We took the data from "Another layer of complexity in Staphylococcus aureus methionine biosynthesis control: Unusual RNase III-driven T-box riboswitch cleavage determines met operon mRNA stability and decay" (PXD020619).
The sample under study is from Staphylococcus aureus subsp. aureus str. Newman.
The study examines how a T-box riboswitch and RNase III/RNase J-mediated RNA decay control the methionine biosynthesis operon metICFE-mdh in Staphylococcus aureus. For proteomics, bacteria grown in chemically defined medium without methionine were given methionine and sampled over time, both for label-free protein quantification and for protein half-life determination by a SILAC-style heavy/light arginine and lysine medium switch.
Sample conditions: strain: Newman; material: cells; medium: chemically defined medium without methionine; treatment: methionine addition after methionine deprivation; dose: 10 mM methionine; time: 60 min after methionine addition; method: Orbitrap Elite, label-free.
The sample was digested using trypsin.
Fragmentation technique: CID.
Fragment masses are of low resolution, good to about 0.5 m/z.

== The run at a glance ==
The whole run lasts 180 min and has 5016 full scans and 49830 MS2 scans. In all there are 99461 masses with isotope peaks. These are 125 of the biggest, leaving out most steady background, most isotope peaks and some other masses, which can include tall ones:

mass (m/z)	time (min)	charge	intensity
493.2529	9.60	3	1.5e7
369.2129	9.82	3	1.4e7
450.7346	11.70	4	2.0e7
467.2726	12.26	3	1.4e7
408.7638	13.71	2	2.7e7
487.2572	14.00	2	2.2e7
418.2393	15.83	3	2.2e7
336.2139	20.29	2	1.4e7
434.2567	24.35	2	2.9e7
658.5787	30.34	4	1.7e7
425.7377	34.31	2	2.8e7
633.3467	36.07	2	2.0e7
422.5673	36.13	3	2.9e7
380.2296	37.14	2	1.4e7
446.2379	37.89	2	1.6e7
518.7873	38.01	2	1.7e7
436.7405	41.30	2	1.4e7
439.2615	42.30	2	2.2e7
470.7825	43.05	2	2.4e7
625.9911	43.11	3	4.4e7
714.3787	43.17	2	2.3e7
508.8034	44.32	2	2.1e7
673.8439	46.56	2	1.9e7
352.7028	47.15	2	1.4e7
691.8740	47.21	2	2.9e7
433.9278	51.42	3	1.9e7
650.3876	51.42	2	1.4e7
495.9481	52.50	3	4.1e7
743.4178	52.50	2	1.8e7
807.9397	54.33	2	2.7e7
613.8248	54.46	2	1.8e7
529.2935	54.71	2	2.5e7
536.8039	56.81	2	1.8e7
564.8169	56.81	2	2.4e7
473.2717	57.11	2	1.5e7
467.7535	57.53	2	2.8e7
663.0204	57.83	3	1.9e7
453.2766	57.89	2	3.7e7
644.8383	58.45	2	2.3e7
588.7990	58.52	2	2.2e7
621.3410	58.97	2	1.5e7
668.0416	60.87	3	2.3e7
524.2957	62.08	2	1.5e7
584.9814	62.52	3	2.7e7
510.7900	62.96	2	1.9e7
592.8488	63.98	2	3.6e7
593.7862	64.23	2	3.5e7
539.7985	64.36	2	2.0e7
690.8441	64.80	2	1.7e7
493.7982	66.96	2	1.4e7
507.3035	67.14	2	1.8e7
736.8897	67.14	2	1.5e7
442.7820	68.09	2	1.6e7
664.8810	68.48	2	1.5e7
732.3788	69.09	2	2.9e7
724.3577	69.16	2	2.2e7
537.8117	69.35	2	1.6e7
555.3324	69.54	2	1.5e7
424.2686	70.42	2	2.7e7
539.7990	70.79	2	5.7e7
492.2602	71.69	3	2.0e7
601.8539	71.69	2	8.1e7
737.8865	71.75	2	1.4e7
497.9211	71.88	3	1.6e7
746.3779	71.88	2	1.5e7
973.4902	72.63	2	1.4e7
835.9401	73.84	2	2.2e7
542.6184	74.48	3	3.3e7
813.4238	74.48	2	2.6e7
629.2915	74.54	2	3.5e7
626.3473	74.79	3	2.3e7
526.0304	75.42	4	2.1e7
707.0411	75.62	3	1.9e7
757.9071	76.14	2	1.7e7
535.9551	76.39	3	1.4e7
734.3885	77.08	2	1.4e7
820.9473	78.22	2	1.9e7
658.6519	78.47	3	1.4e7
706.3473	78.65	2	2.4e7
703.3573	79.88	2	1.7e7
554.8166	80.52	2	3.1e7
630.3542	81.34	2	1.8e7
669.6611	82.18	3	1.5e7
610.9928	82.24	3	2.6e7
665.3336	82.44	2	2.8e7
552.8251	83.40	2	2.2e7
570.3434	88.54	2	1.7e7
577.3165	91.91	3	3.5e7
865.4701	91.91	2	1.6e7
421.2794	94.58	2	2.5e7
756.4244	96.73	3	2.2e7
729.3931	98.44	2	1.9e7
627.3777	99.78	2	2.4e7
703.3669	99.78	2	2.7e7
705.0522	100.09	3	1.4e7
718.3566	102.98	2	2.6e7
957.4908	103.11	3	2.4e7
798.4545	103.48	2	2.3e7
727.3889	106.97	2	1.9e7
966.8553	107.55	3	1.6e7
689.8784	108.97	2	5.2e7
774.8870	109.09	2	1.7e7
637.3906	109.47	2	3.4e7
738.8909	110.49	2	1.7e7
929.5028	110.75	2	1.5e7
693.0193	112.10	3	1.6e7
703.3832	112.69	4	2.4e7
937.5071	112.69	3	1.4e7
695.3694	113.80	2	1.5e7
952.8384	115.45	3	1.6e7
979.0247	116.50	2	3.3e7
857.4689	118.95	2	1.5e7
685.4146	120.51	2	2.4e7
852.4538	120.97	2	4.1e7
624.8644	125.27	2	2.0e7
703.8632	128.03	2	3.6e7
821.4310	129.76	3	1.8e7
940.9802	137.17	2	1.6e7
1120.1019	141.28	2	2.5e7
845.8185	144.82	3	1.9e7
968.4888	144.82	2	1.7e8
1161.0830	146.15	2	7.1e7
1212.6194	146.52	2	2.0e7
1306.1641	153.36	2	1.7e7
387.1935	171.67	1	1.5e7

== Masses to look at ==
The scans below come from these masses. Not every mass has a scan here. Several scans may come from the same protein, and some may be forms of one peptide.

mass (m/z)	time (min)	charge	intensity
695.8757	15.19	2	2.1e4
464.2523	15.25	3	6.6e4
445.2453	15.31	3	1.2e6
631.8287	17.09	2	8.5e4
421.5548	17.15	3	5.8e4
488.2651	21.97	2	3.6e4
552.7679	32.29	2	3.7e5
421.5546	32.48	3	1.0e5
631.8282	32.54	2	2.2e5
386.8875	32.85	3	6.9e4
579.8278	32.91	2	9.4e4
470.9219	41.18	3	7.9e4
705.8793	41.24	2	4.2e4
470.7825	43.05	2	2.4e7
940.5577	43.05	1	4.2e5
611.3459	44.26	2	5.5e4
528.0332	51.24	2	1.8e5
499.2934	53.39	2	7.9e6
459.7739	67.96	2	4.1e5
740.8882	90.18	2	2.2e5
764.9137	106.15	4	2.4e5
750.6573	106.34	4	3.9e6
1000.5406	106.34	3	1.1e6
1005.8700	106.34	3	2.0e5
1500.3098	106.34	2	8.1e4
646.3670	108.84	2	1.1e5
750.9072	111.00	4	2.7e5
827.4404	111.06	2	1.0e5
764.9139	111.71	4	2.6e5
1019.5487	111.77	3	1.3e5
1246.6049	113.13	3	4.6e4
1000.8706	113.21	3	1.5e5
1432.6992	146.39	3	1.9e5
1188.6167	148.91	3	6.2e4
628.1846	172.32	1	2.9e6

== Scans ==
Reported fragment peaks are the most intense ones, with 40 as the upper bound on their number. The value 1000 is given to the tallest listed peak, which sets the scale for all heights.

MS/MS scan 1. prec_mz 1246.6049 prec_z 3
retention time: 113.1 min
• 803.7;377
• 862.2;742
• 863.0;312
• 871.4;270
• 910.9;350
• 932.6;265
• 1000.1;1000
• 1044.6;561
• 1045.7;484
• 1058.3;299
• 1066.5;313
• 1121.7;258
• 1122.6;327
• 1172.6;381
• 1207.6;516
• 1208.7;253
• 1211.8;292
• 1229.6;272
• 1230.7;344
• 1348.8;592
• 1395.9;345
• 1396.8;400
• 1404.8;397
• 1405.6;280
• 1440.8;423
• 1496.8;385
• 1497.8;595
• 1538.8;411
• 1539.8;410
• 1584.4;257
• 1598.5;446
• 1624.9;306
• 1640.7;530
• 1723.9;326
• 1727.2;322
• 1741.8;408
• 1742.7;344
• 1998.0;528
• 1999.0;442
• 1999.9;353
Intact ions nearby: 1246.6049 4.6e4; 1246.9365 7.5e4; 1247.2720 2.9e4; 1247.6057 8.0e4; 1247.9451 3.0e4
Rank 1: LIHGGHTTDDYTGAVTTPIYQTSTYLQDDIGDLR
Reliability: strong, 90%
Peak assignments:
m/z 871.4: b17(2+)
m/z 932.6: b9
m/z 1044.6: y9
m/z 1121.7: b21(2+)
m/z 1172.6: b22(2+)
m/z 1207.6: y10
m/z 1208.7: y10 iso1
m/z 1496.8: y13
m/z 1538.8: b15
m/z 1539.8: b15 iso1
m/z 1624.9: y14
m/z 1998.0: y17
m/z 1999.0: y17 iso1

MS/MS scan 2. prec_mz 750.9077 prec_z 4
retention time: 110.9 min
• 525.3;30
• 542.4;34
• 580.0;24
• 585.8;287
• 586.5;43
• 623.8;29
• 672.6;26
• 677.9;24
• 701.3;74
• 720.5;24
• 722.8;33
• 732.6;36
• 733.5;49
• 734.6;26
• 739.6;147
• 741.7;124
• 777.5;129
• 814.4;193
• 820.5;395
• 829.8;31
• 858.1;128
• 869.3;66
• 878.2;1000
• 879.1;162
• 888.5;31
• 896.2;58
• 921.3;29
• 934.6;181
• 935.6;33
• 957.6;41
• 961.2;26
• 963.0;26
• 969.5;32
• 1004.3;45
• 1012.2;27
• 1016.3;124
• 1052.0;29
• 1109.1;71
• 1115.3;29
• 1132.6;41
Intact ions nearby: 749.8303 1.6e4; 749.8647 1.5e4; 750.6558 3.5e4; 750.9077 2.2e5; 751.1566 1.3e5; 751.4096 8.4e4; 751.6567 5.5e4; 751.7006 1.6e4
Rank 1: LSNNIEINAYIPGIGHNLQEHSVVLVR at M+1
Reliability: strong, 85%
Peak assignments:
m/z 542.4: b5
m/z 585.8: y16(3+) or y5
m/z 672.6: y6
m/z 739.6: y20(3+)
m/z 777.5: y21(3+)
m/z 814.4: y22-H2O(3+)
m/z 820.5: y22(3+)
m/z 829.8: y15(2+)
m/z 858.1: y23(3+)
m/z 878.2: y16(2+)
m/z 934.6: y17(2+)
m/z 969.5: b9
m/z 1016.3: y18(2+)
m/z 1132.6: b10

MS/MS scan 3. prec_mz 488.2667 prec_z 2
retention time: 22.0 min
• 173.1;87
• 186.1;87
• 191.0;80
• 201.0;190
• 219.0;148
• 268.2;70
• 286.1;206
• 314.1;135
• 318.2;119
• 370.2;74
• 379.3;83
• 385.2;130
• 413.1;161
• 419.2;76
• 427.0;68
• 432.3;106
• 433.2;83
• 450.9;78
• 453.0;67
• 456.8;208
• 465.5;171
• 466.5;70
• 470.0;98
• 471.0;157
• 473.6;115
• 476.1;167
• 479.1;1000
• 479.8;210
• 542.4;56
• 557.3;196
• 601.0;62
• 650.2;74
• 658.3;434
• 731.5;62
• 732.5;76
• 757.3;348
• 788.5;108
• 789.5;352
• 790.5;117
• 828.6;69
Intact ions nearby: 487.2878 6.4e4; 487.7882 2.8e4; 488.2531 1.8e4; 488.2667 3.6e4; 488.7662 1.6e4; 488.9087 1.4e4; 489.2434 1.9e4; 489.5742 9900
Rank 1: AFVTGNAPAK
Reliability: very strong, 99%
Peak assignments:
m/z 191.0: a2
m/z 201.0: b2-H2O or y2-NH3
m/z 219.0: b2
m/z 318.2: b3
m/z 370.2: y8-H2O(2+)
m/z 379.3: y8(2+)
m/z 419.2: b4
m/z 453.0: y9(2+)
m/z 476.1: b5
m/z 479.1: precursor-H2O(2+)
m/z 557.3: y6
m/z 658.3: y7
m/z 757.3: y8

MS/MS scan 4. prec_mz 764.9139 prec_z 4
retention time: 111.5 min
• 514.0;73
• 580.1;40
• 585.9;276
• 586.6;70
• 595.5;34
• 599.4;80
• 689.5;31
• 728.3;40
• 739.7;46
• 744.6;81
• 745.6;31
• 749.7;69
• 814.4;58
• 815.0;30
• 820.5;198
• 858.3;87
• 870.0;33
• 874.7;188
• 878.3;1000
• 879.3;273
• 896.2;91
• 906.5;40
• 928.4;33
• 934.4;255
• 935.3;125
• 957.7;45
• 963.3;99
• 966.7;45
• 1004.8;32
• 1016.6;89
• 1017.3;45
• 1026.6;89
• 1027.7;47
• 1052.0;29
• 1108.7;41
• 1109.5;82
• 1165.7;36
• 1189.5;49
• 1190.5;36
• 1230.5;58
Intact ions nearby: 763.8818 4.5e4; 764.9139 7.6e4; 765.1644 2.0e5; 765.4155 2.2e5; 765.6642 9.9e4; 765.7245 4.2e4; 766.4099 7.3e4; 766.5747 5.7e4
Rank 1: [Carbamidomethyl]-LSNNIEINAYIPGIGHNLQEHSVVLVR
Reliability: very weak, 35%
Peak assignments:
m/z 585.9: y16(3+)
m/z 599.4: b5
m/z 728.3: b6
m/z 744.6: y13(2+)
m/z 820.5: y22(3+) or y15-H2O(2+)
m/z 878.3: y16(2+)
m/z 896.2: y24(3+)
m/z 963.3: y26(3+)
m/z 1026.6: b9
m/z 1027.7: b9 iso1
m/z 1108.7: y20(2+)
m/z 1189.5: b10
m/z 1190.5: b10 iso1

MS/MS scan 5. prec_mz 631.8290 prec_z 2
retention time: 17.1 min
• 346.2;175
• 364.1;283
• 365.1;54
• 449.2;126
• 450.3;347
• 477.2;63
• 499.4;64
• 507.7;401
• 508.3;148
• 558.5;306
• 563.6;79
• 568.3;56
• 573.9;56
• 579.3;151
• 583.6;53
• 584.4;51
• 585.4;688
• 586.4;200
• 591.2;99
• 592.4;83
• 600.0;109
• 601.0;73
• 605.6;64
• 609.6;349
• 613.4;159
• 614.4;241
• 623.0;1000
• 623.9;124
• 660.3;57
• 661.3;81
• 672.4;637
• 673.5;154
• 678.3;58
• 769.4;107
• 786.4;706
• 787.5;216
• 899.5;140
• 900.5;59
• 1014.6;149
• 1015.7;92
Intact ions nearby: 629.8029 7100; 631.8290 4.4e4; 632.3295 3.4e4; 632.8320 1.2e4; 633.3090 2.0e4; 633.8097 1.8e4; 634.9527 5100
Rank 1: FTDLNSPQK[Carbamidomethyl]R
Reliability: moderate, 70%
Peak assignments:
m/z 346.2: b3-H2O
m/z 364.1: b3
m/z 365.1: b3 iso1
m/z 449.2: a4
m/z 450.3: y7(2+)
m/z 477.2: b4
m/z 507.7: y8(2+)
m/z 558.5: y9(2+)
m/z 568.3: y4-NH3
m/z 585.4: y4
m/z 586.4: y4 iso1
m/z 591.2: b5
m/z 623.0: precursor-H2O(2+)
m/z 660.3: b6-H2O
m/z 661.3: b6-NH3
m/z 672.4: y5
m/z 673.5: y5 iso1
m/z 678.3: b6
m/z 769.4: y6-NH3
m/z 786.4: y6
m/z 787.5: y6 iso1
m/z 899.5: y7
m/z 900.5: y7 iso1
m/z 1014.6: y8
m/z 1015.7: y8 iso1

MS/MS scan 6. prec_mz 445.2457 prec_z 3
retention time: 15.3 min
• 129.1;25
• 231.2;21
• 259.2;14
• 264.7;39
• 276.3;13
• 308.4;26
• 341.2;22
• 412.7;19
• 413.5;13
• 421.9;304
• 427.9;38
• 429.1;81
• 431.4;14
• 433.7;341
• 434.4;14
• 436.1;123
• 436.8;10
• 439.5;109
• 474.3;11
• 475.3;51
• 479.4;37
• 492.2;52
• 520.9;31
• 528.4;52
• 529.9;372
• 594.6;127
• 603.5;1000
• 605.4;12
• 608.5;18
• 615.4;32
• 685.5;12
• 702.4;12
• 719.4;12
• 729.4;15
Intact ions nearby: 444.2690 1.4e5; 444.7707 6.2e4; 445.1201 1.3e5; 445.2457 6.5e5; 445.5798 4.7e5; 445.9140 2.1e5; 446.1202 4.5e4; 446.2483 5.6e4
Rank 1: KFTDLNSPQKR
Reliability: very strong, 99%
Peak assignments:
m/z 264.7: y4(2+)
m/z 308.4: y5(2+)
m/z 421.9: y7(2+)
m/z 439.5: precursor-H2O(3+)
m/z 475.3: b4-NH3
m/z 479.4: y8(2+)
m/z 492.2: b4
m/z 520.9: y9-H2O(2+)
m/z 528.4: y4
m/z 529.9: y9(2+)
m/z 594.6: y10-H2O(2+)
m/z 603.5: y10(2+)
m/z 605.4: b5
m/z 615.4: y5
m/z 719.4: b6
m/z 729.4: y6

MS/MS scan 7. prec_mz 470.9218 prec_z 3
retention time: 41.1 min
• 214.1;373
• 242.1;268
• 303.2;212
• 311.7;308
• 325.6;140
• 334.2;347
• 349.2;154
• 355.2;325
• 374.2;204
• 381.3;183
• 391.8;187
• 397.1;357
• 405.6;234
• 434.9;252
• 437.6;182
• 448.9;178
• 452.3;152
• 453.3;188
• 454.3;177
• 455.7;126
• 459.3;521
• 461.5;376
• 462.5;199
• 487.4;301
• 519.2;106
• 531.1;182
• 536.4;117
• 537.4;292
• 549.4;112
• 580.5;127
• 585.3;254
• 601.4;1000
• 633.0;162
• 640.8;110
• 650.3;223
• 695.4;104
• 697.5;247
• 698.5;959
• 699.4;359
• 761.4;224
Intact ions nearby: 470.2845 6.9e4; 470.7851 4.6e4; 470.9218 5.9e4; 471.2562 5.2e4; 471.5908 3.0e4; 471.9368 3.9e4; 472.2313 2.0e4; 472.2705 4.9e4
Rank 1: LTHANLC[Carbamidomethyl]NINLK
Reliability: very strong, 99%
Peak assignments:
m/z 325.6: b6(2+)
m/z 334.2: b3-H2O
m/z 374.2: y3
m/z 381.3: y6(2+)
m/z 487.4: y4
m/z 519.2: b9(2+) or b5-H2O
m/z 537.4: b5
m/z 601.4: y5
m/z 633.0: b11(2+)
m/z 650.3: b6
m/z 761.4: y6

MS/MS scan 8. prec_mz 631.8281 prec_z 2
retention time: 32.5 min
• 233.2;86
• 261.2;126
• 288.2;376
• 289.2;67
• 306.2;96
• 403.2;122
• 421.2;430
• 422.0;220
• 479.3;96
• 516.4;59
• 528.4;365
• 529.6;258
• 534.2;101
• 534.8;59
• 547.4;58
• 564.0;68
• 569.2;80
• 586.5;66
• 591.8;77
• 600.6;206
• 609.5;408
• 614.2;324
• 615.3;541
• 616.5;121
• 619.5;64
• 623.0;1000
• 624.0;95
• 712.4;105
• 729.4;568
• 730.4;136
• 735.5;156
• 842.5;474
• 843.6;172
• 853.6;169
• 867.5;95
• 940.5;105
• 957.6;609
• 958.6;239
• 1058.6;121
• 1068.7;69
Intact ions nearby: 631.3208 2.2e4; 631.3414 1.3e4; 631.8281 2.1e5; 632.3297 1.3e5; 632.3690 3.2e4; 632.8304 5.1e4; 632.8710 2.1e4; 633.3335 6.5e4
Compared with scan 6, the neutral mass is about 71.07 Da lighter. Shared peaks include scan 6's y4, y5, y6 and y8(2+). Moved by the same mass: that scan's b4 to 421.2 (b3 here), b5 to 534.2 (b4 here).
Rank 1: [Carbamidomethyl]-FTDLNSPQKR
Reliability: strong, 90%
Peak assignments:
m/z 288.2: b2-H2O
m/z 306.2: b2
m/z 403.2: b3-H2O
m/z 421.2: b3
m/z 479.3: y8(2+)
m/z 516.4: b4-H2O
m/z 528.4: y4
m/z 534.2: b4
m/z 615.3: y5
m/z 616.5: y5 iso1
m/z 623.0: precursor-H2O(2+)
m/z 712.4: y6-NH3
m/z 729.4: y6
m/z 730.4: y6 iso1
m/z 735.5: b6
m/z 842.5: y7
m/z 843.6: y7 iso1
m/z 940.5: y8-NH3
m/z 957.6: y8
m/z 958.6: y8 iso1
m/z 1058.6: y9

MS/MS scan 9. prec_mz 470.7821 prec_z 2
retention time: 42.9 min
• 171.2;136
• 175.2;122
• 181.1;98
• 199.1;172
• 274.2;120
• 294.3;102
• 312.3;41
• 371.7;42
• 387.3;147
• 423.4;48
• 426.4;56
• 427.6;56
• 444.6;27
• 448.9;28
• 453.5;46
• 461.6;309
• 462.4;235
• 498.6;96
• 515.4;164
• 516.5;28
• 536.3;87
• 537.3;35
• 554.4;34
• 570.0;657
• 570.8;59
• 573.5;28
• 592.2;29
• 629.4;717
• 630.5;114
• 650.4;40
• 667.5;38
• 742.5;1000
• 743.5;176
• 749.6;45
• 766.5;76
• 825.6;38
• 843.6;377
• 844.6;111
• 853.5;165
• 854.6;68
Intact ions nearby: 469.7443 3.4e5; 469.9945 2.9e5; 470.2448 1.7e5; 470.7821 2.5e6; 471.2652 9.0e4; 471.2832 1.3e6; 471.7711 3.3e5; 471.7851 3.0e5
Rank 1: PTINQLVR
Reliability: very strong, 99%
Peak assignments:
m/z 171.2: a2
m/z 175.2: y1
m/z 181.1: b2-H2O
m/z 199.1: b2
m/z 274.2: y2
m/z 294.3: b3-H2O
m/z 312.3: b3
m/z 371.7: y6(2+)
m/z 387.3: y3
m/z 426.4: b4
m/z 461.6: precursor-H2O(2+)
m/z 515.4: y4
m/z 516.5: y4 iso1
m/z 536.3: b5-H2O
m/z 554.4: b5
m/z 629.4: y5
m/z 630.5: y5 iso1
m/z 650.4: b6-NH3
m/z 667.5: b6
m/z 742.5: y6
m/z 743.5: y6 iso1
m/z 749.6: b7-NH3
m/z 766.5: b7
m/z 825.6: y7-H2O
m/z 843.6: y7
m/z 844.6: y7 iso1

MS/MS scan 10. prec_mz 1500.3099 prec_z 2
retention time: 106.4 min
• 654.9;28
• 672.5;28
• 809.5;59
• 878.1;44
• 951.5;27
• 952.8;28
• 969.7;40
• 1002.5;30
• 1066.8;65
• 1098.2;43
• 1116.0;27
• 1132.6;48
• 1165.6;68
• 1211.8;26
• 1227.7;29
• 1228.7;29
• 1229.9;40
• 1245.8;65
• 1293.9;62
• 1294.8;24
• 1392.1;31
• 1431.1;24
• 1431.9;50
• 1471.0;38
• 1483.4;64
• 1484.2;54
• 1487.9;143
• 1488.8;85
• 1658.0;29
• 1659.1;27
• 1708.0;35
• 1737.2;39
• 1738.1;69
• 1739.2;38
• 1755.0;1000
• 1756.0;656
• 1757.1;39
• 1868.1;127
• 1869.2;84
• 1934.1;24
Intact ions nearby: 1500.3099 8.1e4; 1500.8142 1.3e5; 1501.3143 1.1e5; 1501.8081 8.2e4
Rank 1: LSNNIEINAYIPGIGHNLQEHSVVLVR
Reliability: strong, 90%
Peak assignments:
m/z 672.5: y6
m/z 809.5: y7
m/z 878.1: y16(2+)
m/z 951.5: b9-H2O
m/z 969.7: b9
m/z 1066.8: y9
m/z 1132.6: b10
m/z 1227.7: b11-H2O
m/z 1228.7: b11-NH3
m/z 1229.9: y22(2+)
m/z 1245.8: b11
m/z 1293.9: y11
m/z 1294.8: y11 iso1
m/z 1431.1: y12
m/z 1471.0: y13-NH3
m/z 1487.9: y13
m/z 1488.8: y13 iso1
m/z 1658.0: y15
m/z 1659.1: y15 iso1
m/z 1737.2: y16-H2O
m/z 1738.1: y16-NH3
m/z 1739.2: y16-NH3 iso1
m/z 1755.0: y16
m/z 1756.0: y16 iso1
m/z 1868.1: y17
m/z 1869.2: y17 iso1
m/z 1934.1: b18

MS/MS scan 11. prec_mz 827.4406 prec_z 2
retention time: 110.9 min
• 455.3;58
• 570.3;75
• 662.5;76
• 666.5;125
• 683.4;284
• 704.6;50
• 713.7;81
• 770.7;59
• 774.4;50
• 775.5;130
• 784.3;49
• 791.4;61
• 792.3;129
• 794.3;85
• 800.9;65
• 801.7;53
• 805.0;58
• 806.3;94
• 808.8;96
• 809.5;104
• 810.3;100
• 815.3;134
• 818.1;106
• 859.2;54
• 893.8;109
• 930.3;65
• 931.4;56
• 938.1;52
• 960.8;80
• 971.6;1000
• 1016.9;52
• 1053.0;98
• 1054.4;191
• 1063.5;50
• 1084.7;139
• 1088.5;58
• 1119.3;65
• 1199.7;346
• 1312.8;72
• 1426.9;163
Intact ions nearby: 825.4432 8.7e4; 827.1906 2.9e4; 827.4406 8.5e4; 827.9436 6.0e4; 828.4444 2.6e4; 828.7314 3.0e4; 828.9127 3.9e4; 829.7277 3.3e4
Rank 1: NINIDIPVLEEQEK
Reliability: very strong, 99%
Peak assignments:
m/z 455.3: b4
m/z 570.3: b5
m/z 662.5: y5
m/z 666.5: b6-NH3
m/z 683.4: b6
m/z 770.7: y13(2+)
m/z 775.5: y6
m/z 971.6: y8
m/z 1084.7: y9
m/z 1199.7: y10
m/z 1312.8: y11
m/z 1426.9: y12

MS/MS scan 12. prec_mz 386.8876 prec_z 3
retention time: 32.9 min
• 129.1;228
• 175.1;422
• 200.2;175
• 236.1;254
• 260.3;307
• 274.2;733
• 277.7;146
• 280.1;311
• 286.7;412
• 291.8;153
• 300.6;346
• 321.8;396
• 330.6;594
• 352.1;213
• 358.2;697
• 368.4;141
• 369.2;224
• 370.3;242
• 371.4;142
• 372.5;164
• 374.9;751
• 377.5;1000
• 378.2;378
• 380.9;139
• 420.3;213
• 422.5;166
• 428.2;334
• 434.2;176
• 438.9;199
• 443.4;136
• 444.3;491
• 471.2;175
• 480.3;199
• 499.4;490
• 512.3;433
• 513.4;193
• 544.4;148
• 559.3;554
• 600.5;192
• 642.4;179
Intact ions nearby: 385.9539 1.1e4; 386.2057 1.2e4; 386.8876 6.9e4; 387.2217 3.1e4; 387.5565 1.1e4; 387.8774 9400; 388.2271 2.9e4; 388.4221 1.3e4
Rank 1: AKEGITDGLVR
Reliability: very strong, 99%
Peak assignments:
m/z 175.1: y1
m/z 200.2: b2
m/z 274.2: y2
m/z 280.1: y5(2+)
m/z 291.8: b6-H2O(2+)
m/z 300.6: b6(2+)
m/z 330.6: y6(2+)
m/z 358.2: b7(2+)
m/z 369.2: y3-H2O or b4-NH3
m/z 370.3: y3-NH3
m/z 380.9: precursor-H2O(3+)
m/z 434.2: b9-H2O(2+)
m/z 443.4: b9(2+)
m/z 444.3: y4
m/z 480.3: y9(2+)
m/z 544.4: y10(2+)
m/z 559.3: y5
m/z 600.5: b6
m/z 642.4: y6-H2O

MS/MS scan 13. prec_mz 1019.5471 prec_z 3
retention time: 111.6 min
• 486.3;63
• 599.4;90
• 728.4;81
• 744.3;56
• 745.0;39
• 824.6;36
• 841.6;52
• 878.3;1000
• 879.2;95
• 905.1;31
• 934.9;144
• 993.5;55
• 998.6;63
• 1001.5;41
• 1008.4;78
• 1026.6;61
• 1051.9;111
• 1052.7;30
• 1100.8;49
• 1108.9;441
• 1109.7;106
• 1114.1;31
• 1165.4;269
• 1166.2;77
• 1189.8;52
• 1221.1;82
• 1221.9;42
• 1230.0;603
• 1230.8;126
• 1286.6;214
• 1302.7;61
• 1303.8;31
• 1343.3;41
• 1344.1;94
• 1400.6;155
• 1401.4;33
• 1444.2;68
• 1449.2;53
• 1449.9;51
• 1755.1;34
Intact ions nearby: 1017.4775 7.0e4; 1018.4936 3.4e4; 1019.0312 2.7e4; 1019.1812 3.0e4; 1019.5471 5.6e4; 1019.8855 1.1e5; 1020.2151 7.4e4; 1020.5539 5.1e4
Compared with scan 10, this peptide measures about 57.01 Da heavier. Shared peaks include scan 10's y16, y16(2+) and y22(2+). Shifted by that mass: scan 10's b9 to 1026.6, b10 to 1189.8, b11 to 1302.7.
Rank 1: [Carbamidomethyl]-LSNNIEINAYIPGIGHNLQEHSVVLVR
Reliability: strong, 85%
Peak assignments:
m/z 486.3: b4
m/z 599.4: b5
m/z 728.4: b6
m/z 744.3: y13(2+)
m/z 841.6: b7
m/z 878.3: y16(2+)
m/z 934.9: y17(2+)
m/z 998.6: a9
m/z 1026.6: b9
m/z 1051.9: y19(2+)
m/z 1108.9: y20(2+)
m/z 1165.4: y21(2+)
m/z 1189.8: b10
m/z 1221.1: y22-H2O(2+) or y22-NH3(2+)
m/z 1230.0: y22(2+)
m/z 1286.6: y23(2+) or b23(2+)
m/z 1302.7: b11
m/z 1303.8: b11 iso1
m/z 1343.3: y24(2+)
m/z 1400.6: y25(2+)
m/z 1755.1: y16

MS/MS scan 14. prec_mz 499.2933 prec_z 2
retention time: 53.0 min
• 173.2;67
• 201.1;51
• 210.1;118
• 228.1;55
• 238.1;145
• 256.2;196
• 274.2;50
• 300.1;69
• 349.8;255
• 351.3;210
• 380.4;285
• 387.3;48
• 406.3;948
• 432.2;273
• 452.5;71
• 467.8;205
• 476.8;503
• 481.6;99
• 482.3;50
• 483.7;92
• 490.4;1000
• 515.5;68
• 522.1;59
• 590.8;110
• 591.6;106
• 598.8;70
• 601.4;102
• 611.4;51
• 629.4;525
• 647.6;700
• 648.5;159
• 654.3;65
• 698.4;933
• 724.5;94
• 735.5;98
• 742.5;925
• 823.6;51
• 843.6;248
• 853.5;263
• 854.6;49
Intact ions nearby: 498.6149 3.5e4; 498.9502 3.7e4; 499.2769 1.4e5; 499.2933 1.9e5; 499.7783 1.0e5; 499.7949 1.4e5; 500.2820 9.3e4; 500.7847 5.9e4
Relative to scan 9, this peptide measures about 57.02 Da heavier. Shared peaks include scan 9's y2, y3, y4, y5, y6 and y7. Shifted by that mass: scan 9's b2 to 256.2, b5 to 611.4, b6 to 724.5, b7 to 823.6.
Rank 1: [Carbamidomethyl]-PTINQLVR
Reliability: moderate, 75%
Peak assignments:
m/z 228.1: a2
m/z 238.1: b2-H2O
m/z 256.2: b2
m/z 274.2: y2
m/z 351.3: b3-H2O
m/z 387.3: y3
m/z 490.4: precursor-H2O(2+)
m/z 515.5: y4
m/z 611.4: b5
m/z 629.4: y5
m/z 724.5: b6
m/z 742.5: y6
m/z 823.6: b7
m/z 843.6: y7

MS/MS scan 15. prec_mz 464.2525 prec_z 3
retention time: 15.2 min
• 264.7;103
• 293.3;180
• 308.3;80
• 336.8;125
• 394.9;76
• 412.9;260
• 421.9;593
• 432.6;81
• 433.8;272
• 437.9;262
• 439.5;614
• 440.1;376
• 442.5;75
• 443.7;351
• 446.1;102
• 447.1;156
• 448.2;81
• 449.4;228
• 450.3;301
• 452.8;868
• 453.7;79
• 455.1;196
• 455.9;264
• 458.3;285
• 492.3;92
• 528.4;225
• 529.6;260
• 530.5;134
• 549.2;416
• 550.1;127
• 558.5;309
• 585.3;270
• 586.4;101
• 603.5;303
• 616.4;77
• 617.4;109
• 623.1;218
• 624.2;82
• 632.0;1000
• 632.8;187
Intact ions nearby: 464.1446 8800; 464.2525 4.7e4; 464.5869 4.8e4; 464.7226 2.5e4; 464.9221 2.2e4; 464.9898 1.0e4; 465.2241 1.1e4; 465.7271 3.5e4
Rank 1: KFTDLNSPQK[Carbamidomethyl]R
Reliability: very weak, 20%
Also possible: K[Carbamidomethyl]FTDLNSPQKR (very weak, 10%); KFTD[Carbamidomethyl]LNSPQKR (very weak, 10%); [Carbamidomethyl]-KFTDLNSPQKR (very weak, 10%)
Peak assignments, assuming the first:
m/z 293.3: y4(2+)
m/z 336.8: y5(2+)
m/z 394.9: b7-H2O(2+)
m/z 421.9: y10(3+)
m/z 450.3: y7(2+)
m/z 492.3: b4
m/z 558.5: y9(2+)
m/z 585.3: y4
m/z 586.4: y4 iso1
m/z 632.0: y10(2+)

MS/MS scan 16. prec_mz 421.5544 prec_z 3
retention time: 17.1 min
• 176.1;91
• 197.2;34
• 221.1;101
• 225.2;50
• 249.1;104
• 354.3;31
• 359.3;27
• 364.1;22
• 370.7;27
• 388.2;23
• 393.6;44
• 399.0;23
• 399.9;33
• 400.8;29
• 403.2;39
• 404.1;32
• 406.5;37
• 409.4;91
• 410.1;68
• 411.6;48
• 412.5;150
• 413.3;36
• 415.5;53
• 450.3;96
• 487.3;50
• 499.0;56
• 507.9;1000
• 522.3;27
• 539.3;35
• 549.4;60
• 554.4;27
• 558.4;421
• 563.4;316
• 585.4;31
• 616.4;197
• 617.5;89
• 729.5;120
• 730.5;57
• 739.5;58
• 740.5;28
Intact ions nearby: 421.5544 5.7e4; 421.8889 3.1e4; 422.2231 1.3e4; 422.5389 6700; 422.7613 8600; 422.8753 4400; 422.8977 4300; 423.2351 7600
Rank 1: FTDLNSPQK[Carbamidomethyl]R
Reliability: moderate, 70%
Peak assignments:
m/z 221.1: a2
m/z 249.1: b2
m/z 364.1: b3
m/z 388.2: b7(2+)
m/z 450.3: y7(2+)
m/z 507.9: y8(2+)
m/z 558.4: y9(2+)
m/z 585.4: y4

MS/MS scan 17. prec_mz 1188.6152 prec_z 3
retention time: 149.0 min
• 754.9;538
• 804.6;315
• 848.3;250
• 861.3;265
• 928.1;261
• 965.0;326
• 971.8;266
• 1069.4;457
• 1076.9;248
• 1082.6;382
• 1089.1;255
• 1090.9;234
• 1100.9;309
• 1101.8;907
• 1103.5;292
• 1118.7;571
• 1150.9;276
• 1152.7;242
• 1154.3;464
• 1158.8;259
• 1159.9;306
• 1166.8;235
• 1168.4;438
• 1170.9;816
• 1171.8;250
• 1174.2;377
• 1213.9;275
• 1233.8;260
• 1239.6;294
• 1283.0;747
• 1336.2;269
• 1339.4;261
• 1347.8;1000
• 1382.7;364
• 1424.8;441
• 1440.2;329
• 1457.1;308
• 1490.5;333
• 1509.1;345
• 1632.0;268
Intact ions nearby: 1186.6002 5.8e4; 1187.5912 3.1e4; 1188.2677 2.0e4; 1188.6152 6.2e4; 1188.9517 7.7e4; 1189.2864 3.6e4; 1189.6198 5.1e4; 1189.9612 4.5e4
Rank 1: ATSYYTLAESLGAVESLISVPALM[Oxidation]THASIPADIR
Reliability: strong, 90%
Peak assignments:
m/z 754.9: y14(2+)
m/z 804.6: y15(2+)
m/z 848.3: y16(2+)
m/z 1069.4: y20(2+) or b10-H2O
m/z 1076.9: b21(2+)
m/z 1103.5: b22-H2O(2+)
m/z 1118.7: y21(2+)
m/z 1154.3: y22(2+)
m/z 1233.8: b24-H2O(2+)
m/z 1239.6: b12-H2O or y24(2+)
m/z 1283.0: y25(2+)
m/z 1382.7: y27(2+)
m/z 1509.1: y14

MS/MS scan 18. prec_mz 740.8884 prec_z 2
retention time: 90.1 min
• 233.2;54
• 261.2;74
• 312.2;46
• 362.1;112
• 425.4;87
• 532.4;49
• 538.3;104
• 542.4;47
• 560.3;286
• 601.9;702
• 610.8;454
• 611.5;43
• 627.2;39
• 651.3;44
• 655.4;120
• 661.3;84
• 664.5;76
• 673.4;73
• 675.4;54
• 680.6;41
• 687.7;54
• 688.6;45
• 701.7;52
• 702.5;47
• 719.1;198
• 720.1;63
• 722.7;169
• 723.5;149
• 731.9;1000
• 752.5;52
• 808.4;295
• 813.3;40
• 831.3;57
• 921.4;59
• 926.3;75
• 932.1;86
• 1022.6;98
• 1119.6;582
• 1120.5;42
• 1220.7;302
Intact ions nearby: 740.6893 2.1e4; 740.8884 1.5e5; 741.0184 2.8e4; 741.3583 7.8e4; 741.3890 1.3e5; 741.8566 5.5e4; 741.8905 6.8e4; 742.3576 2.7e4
Rank 1: IFTPTIFEEQQK
Reliability: very strong, 99%
Peak assignments:
m/z 233.2: a2
m/z 261.2: b2
m/z 362.1: b3
m/z 542.4: b5-H2O
m/z 560.3: b5
m/z 601.9: y10-H2O(2+)
m/z 610.8: y10(2+)
m/z 655.4: b6-H2O
m/z 661.3: y5
m/z 673.4: b6
m/z 675.4: y11-H2O(2+)
m/z 731.9: precursor-H2O(2+)
m/z 808.4: y6
m/z 1022.6: y8
m/z 1119.6: y9
m/z 1120.5: y9 iso1
m/z 1220.7: y10

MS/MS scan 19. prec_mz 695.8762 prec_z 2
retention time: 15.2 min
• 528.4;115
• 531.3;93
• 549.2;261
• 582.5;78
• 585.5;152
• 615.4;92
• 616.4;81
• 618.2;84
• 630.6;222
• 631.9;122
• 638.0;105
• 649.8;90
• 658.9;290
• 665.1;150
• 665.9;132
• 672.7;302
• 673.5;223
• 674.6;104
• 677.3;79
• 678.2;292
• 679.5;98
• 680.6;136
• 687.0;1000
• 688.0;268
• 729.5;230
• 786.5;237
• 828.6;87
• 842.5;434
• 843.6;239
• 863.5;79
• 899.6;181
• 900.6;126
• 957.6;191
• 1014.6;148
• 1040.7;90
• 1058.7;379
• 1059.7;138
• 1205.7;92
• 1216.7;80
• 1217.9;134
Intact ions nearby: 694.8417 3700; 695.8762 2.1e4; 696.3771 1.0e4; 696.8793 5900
Rank 1: [Carbamidomethyl]-KFTDLNSPQKR
Reliability: weak, 40%
Also possible: K[Carbamidomethyl]FTDLNSPQKR (very weak, 20%)
Peak assignments, assuming the first:
m/z 528.4: y4
m/z 531.3: b4-H2O
m/z 549.2: b4
m/z 615.4: y5
m/z 687.0: precursor-H2O(2+)
m/z 729.5: y6
m/z 842.5: y7
m/z 843.6: y7 iso1
m/z 863.5: b7
m/z 957.6: y8
m/z 1058.7: y9
m/z 1059.7: y9 iso1
m/z 1205.7: y10
m/z 1216.7: b10

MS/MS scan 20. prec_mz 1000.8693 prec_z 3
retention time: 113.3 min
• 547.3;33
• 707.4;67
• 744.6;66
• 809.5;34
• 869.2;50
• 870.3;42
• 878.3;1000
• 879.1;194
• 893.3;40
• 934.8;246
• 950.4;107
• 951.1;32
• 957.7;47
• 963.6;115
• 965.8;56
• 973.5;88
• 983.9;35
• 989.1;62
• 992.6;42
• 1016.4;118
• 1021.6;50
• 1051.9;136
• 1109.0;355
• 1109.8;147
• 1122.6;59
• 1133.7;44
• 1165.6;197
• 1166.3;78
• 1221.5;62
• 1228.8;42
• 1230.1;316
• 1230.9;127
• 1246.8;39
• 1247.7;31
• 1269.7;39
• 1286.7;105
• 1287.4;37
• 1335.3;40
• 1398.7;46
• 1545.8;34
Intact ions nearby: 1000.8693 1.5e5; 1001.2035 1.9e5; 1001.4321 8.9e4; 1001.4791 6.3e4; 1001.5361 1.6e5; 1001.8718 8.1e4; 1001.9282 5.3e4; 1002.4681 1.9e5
Against scan 10, this peptide measures about 0.98 Da heavier. Shared peaks include scan 10's y7, y16(2+) and y22(2+).
Rank 1: LSNNIEIN[Deamidated]AYIPGIGHNLQEHSVVLVR
Reliability: moderate, 70%
Also possible: LSNNIEINAYIPGIGHN[Deamidated]LQEHSVVLVR (very weak, 10%); LSNNIEINAYIPGIGHNLQ[Deamidated]EHSVVLVR (very weak, 5%)
Peak assignments, assuming the first:
m/z 744.6: y13(2+)
m/z 809.5: y7
m/z 878.3: y16(2+)
m/z 934.8: y17(2+)
m/z 963.6: y26(3+)
m/z 1016.4: y18(2+)
m/z 1051.9: y19(2+)
m/z 1109.0: y20(2+)
m/z 1133.7: b10
m/z 1230.1: y22(2+)
m/z 1246.8: b11
m/z 1247.7: b11 iso1
m/z 1286.7: y23(2+)

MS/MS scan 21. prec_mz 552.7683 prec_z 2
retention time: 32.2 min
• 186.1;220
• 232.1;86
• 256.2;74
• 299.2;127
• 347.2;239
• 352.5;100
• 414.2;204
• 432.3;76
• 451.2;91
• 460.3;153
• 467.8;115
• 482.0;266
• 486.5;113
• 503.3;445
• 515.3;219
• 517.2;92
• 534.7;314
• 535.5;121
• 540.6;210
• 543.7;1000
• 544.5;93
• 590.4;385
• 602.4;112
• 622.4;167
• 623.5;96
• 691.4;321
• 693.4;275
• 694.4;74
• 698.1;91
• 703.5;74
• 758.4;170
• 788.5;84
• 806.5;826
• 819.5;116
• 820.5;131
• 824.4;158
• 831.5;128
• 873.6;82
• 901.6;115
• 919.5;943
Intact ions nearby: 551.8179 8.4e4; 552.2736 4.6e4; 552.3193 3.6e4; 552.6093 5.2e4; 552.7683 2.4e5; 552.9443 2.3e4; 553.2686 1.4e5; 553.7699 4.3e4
Rank 1: [Carbamidomethyl]-GALDTSGVDGR
Reliability: moderate, 70%
Peak assignments:
m/z 186.1: b2
m/z 232.1: y2
m/z 299.2: b3
m/z 347.2: y3
m/z 414.2: b4
m/z 460.3: y9(2+)
m/z 503.3: y5
m/z 515.3: b5
m/z 543.7: precursor-H2O(2+)
m/z 590.4: y6
m/z 602.4: b6
m/z 691.4: y7
m/z 758.4: b8
m/z 806.5: y8
m/z 873.6: b9
m/z 919.5: y9

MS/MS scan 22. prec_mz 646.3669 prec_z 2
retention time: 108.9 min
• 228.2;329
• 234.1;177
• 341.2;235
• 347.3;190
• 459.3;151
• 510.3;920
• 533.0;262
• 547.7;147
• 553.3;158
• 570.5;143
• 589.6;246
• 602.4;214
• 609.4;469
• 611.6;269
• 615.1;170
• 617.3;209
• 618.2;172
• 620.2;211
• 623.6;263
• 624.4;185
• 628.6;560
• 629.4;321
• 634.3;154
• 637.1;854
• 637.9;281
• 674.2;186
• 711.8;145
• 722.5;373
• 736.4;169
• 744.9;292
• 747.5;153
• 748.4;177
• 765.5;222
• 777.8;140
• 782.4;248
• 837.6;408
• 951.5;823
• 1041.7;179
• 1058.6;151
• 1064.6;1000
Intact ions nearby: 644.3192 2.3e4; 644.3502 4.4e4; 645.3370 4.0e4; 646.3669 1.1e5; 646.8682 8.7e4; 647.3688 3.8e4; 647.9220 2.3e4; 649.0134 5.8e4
Rank 1: LNLNDLVYISK
Reliability: very strong, 99%
Peak assignments:
m/z 228.2: b2
m/z 234.1: y2
m/z 341.2: b3
m/z 347.3: y3
m/z 510.3: y4
m/z 533.0: y9(2+)
m/z 553.3: b5-NH3
m/z 609.4: y5
m/z 637.1: precursor-H2O(2+)
m/z 722.5: y6
m/z 765.5: b7-NH3
m/z 782.4: b7
m/z 837.6: y7
m/z 951.5: y8
m/z 1058.6: b9
m/z 1064.6: y9

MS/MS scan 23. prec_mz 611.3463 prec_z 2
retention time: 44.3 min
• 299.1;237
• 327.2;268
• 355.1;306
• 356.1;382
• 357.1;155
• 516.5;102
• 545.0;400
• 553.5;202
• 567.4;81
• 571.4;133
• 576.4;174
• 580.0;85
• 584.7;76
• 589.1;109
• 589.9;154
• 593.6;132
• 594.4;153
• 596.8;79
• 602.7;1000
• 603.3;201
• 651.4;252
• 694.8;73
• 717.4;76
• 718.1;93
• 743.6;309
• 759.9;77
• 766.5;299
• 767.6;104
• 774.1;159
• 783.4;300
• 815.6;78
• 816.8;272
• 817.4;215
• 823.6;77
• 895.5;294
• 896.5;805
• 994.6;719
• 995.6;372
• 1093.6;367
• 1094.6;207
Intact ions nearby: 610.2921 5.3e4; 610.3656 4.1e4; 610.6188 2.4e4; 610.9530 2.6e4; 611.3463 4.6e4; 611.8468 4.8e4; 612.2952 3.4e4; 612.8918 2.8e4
Rank 1: KVVEDYTVLR
Reliability: very strong, 99%
Peak assignments:
m/z 327.2: b3
m/z 571.4: b5
m/z 602.7: precursor-H2O(2+)
m/z 651.4: y5
m/z 717.4: b6-NH3
m/z 766.5: y6
m/z 767.6: y6 iso1
m/z 817.4: b7-H2O
m/z 895.5: y7
m/z 994.6: y8
m/z 995.6: y8 iso1
m/z 1093.6: y9
m/z 1094.6: y9 iso1

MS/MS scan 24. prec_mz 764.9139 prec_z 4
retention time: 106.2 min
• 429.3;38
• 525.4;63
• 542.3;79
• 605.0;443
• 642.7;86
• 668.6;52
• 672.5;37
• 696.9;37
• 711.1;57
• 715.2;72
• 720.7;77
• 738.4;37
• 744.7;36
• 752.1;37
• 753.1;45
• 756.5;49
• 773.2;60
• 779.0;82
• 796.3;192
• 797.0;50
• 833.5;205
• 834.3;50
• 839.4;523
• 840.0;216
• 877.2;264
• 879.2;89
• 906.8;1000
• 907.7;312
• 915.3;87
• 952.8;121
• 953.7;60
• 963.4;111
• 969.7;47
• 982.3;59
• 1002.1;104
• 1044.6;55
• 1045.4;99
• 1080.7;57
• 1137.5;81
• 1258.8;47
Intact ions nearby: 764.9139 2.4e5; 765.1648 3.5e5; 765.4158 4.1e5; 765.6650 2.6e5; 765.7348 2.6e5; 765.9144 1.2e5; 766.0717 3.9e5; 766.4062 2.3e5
Rank 1: LSNNIEINAYIPGIGH[Carbamidomethyl]NLQEHSVVLVR
Reliability: very weak, 30%
Also possible: LSNNIEINAYIPGIGHNLQEH[Carbamidomethyl]SVVLVR (very weak, 30%); LSNNIEINAYIPGIGHNLQE[Carbamidomethyl]HSVVLVR (very weak, 5%)
Peak assignments, assuming the first:
m/z 429.3: b4
m/z 542.3: b5
m/z 605.0: y16(3+)
m/z 642.7: y17(3+)
m/z 672.5: y6
m/z 696.9: y18(3+)
m/z 744.7: y12(2+)
m/z 773.2: y13(2+)
m/z 796.3: y21(3+)
m/z 833.5: y22-H2O(3+) or y22-NH3(3+)
m/z 839.4: y22(3+)
m/z 877.2: y23(3+)
m/z 906.8: y16(2+)
m/z 915.3: y24(3+)
m/z 963.4: y17(2+)
m/z 1044.6: y18(2+)
m/z 1137.5: y20(2+)

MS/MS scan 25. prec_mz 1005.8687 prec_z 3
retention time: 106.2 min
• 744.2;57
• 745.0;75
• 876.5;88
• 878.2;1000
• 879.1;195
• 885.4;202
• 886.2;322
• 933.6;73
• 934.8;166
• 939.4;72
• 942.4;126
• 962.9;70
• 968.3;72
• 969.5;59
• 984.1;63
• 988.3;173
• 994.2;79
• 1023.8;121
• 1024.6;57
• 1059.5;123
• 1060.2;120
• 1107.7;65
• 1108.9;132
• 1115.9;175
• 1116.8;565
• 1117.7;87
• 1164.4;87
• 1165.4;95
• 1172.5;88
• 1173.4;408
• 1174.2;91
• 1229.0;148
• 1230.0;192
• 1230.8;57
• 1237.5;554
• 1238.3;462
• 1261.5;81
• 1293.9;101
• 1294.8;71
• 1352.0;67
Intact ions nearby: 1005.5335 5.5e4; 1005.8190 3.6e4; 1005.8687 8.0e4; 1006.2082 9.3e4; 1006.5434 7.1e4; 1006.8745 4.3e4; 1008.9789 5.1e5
Rank 1: LSNNIEINAYIP[Oxidation]GIGHNLQEHSVVLVR
Reliability: very weak, 30%
Peak assignments:
m/z 886.2: y16(2+)
m/z 939.4: y25(3+)
m/z 968.3: y26(3+)
m/z 1059.5: y19(2+)
m/z 1107.7: y20-H2O(2+)
m/z 1116.8: y20(2+)
m/z 1172.5: b21(2+)
m/z 1173.4: y21(2+)
m/z 1237.5: y22(2+)
m/z 1293.9: y11
m/z 1294.8: y11 iso1

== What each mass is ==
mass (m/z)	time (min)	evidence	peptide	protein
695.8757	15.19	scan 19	[Carbamidomethyl]-KFTDLNSPQKR (only a guess)	rpsL, if the peptide is right
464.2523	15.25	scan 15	KFTDLNSPQK[Carbamidomethyl]R (only a guess)	rpsL, if the peptide is right
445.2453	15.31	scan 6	KFTDLNSPQKR	rpsL
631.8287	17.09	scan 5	FTDLNSPQK[Carbamidomethyl]R (uncertain)	rpsL, if the peptide is right
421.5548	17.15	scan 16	FTDLNSPQK[Carbamidomethyl]R (uncertain)	rpsL, if the peptide is right
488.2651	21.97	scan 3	AFVTGNAPAK	Sau1hsdS2 (B0FFT7)
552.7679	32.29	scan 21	[Carbamidomethyl]-GALDTSGVDGR (uncertain)	rpsL, if the peptide is right
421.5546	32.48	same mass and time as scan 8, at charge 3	[Carbamidomethyl]-FTDLNSPQKR	rpsL
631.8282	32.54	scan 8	[Carbamidomethyl]-FTDLNSPQKR	rpsL
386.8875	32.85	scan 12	AKEGITDGLVR	metB
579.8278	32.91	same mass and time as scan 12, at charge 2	AKEGITDGLVR	metB
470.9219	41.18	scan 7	LTHANLC[Carbamidomethyl]NINLK	Sau1hsdS2 (B0FFT7)
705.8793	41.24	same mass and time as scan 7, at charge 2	LTHANLC[Carbamidomethyl]NINLK	Sau1hsdS2 (B0FFT7)
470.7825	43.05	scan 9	PTINQLVR	rpsL
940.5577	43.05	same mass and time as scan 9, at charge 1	PTINQLVR	rpsL
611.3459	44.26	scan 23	KVVEDYTVLR	coaW
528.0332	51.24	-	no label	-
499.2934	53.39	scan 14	[Carbamidomethyl]-PTINQLVR (uncertain)	rpsL, if the peptide is right
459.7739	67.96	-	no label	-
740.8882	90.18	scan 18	IFTPTIFEEQQK	Sau1hsdS2 (B0FFT7)
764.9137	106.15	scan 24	LSNNIEINAYIPGIGH[Carbamidomethyl]NLQEHSVVLVR (only a guess)	rpsL, if the peptide is right
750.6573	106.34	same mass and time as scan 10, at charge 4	LSNNIEINAYIPGIGHNLQEHSVVLVR	rpsL
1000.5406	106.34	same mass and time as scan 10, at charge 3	LSNNIEINAYIPGIGHNLQEHSVVLVR	rpsL
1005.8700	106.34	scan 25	LSNNIEINAYIP[Oxidation]GIGHNLQEHSVVLVR (only a guess)	rpsL, if the peptide is right
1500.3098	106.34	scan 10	LSNNIEINAYIPGIGHNLQEHSVVLVR	rpsL
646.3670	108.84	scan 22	LNLNDLVYISK	Sau1hsdS2 (B0FFT7)
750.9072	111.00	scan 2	LSNNIEINAYIPGIGHNLQEHSVVLVR at M+1	rpsL
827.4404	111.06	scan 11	NINIDIPVLEEQEK	a variant or close relative of Sau1hsdS2 (B0FFT7)
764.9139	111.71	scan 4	[Carbamidomethyl]-LSNNIEINAYIPGIGHNLQEHSVVLVR (only a guess)	rpsL, if the peptide is right
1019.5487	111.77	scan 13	[Carbamidomethyl]-LSNNIEINAYIPGIGHNLQEHSVVLVR	rpsL
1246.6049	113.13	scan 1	LIHGGHTTDDYTGAVTTPIYQTSTYLQDDIGDLR	metB
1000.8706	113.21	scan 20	LSNNIEIN[Deamidated]AYIPGIGHNLQEHSVVLVR (site uncertain)	rpsL
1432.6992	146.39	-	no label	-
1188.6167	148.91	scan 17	ATSYYTLAESLGAVESLISVPALM[Oxidation]THASIPADIR	metB
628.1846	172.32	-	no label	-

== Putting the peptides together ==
- Scans 1, 12 and 17: 3 peptides of Cystathionine gamma-synthase (metB, A0A0H3K724). These scans cover residues 7-40 and 314-358 of its 380 residues.
- Scans 2, 6, 8, 9, 10, 13 and 20: 4 peptides of Small ribosomal subunit protein uS12 (rpsL, A6QEJ7). These scans cover residues 2-9, 34-44 and 70-96 of its 137 residues. Scans 4, 5, 14, 15, 16, 19, 21, 24 and 25 may belong here too.
- Scans 3, 7, 11, 18 and 22: 5 peptides of Sau1hsdS2 (B0FFT7) or of its close relatives.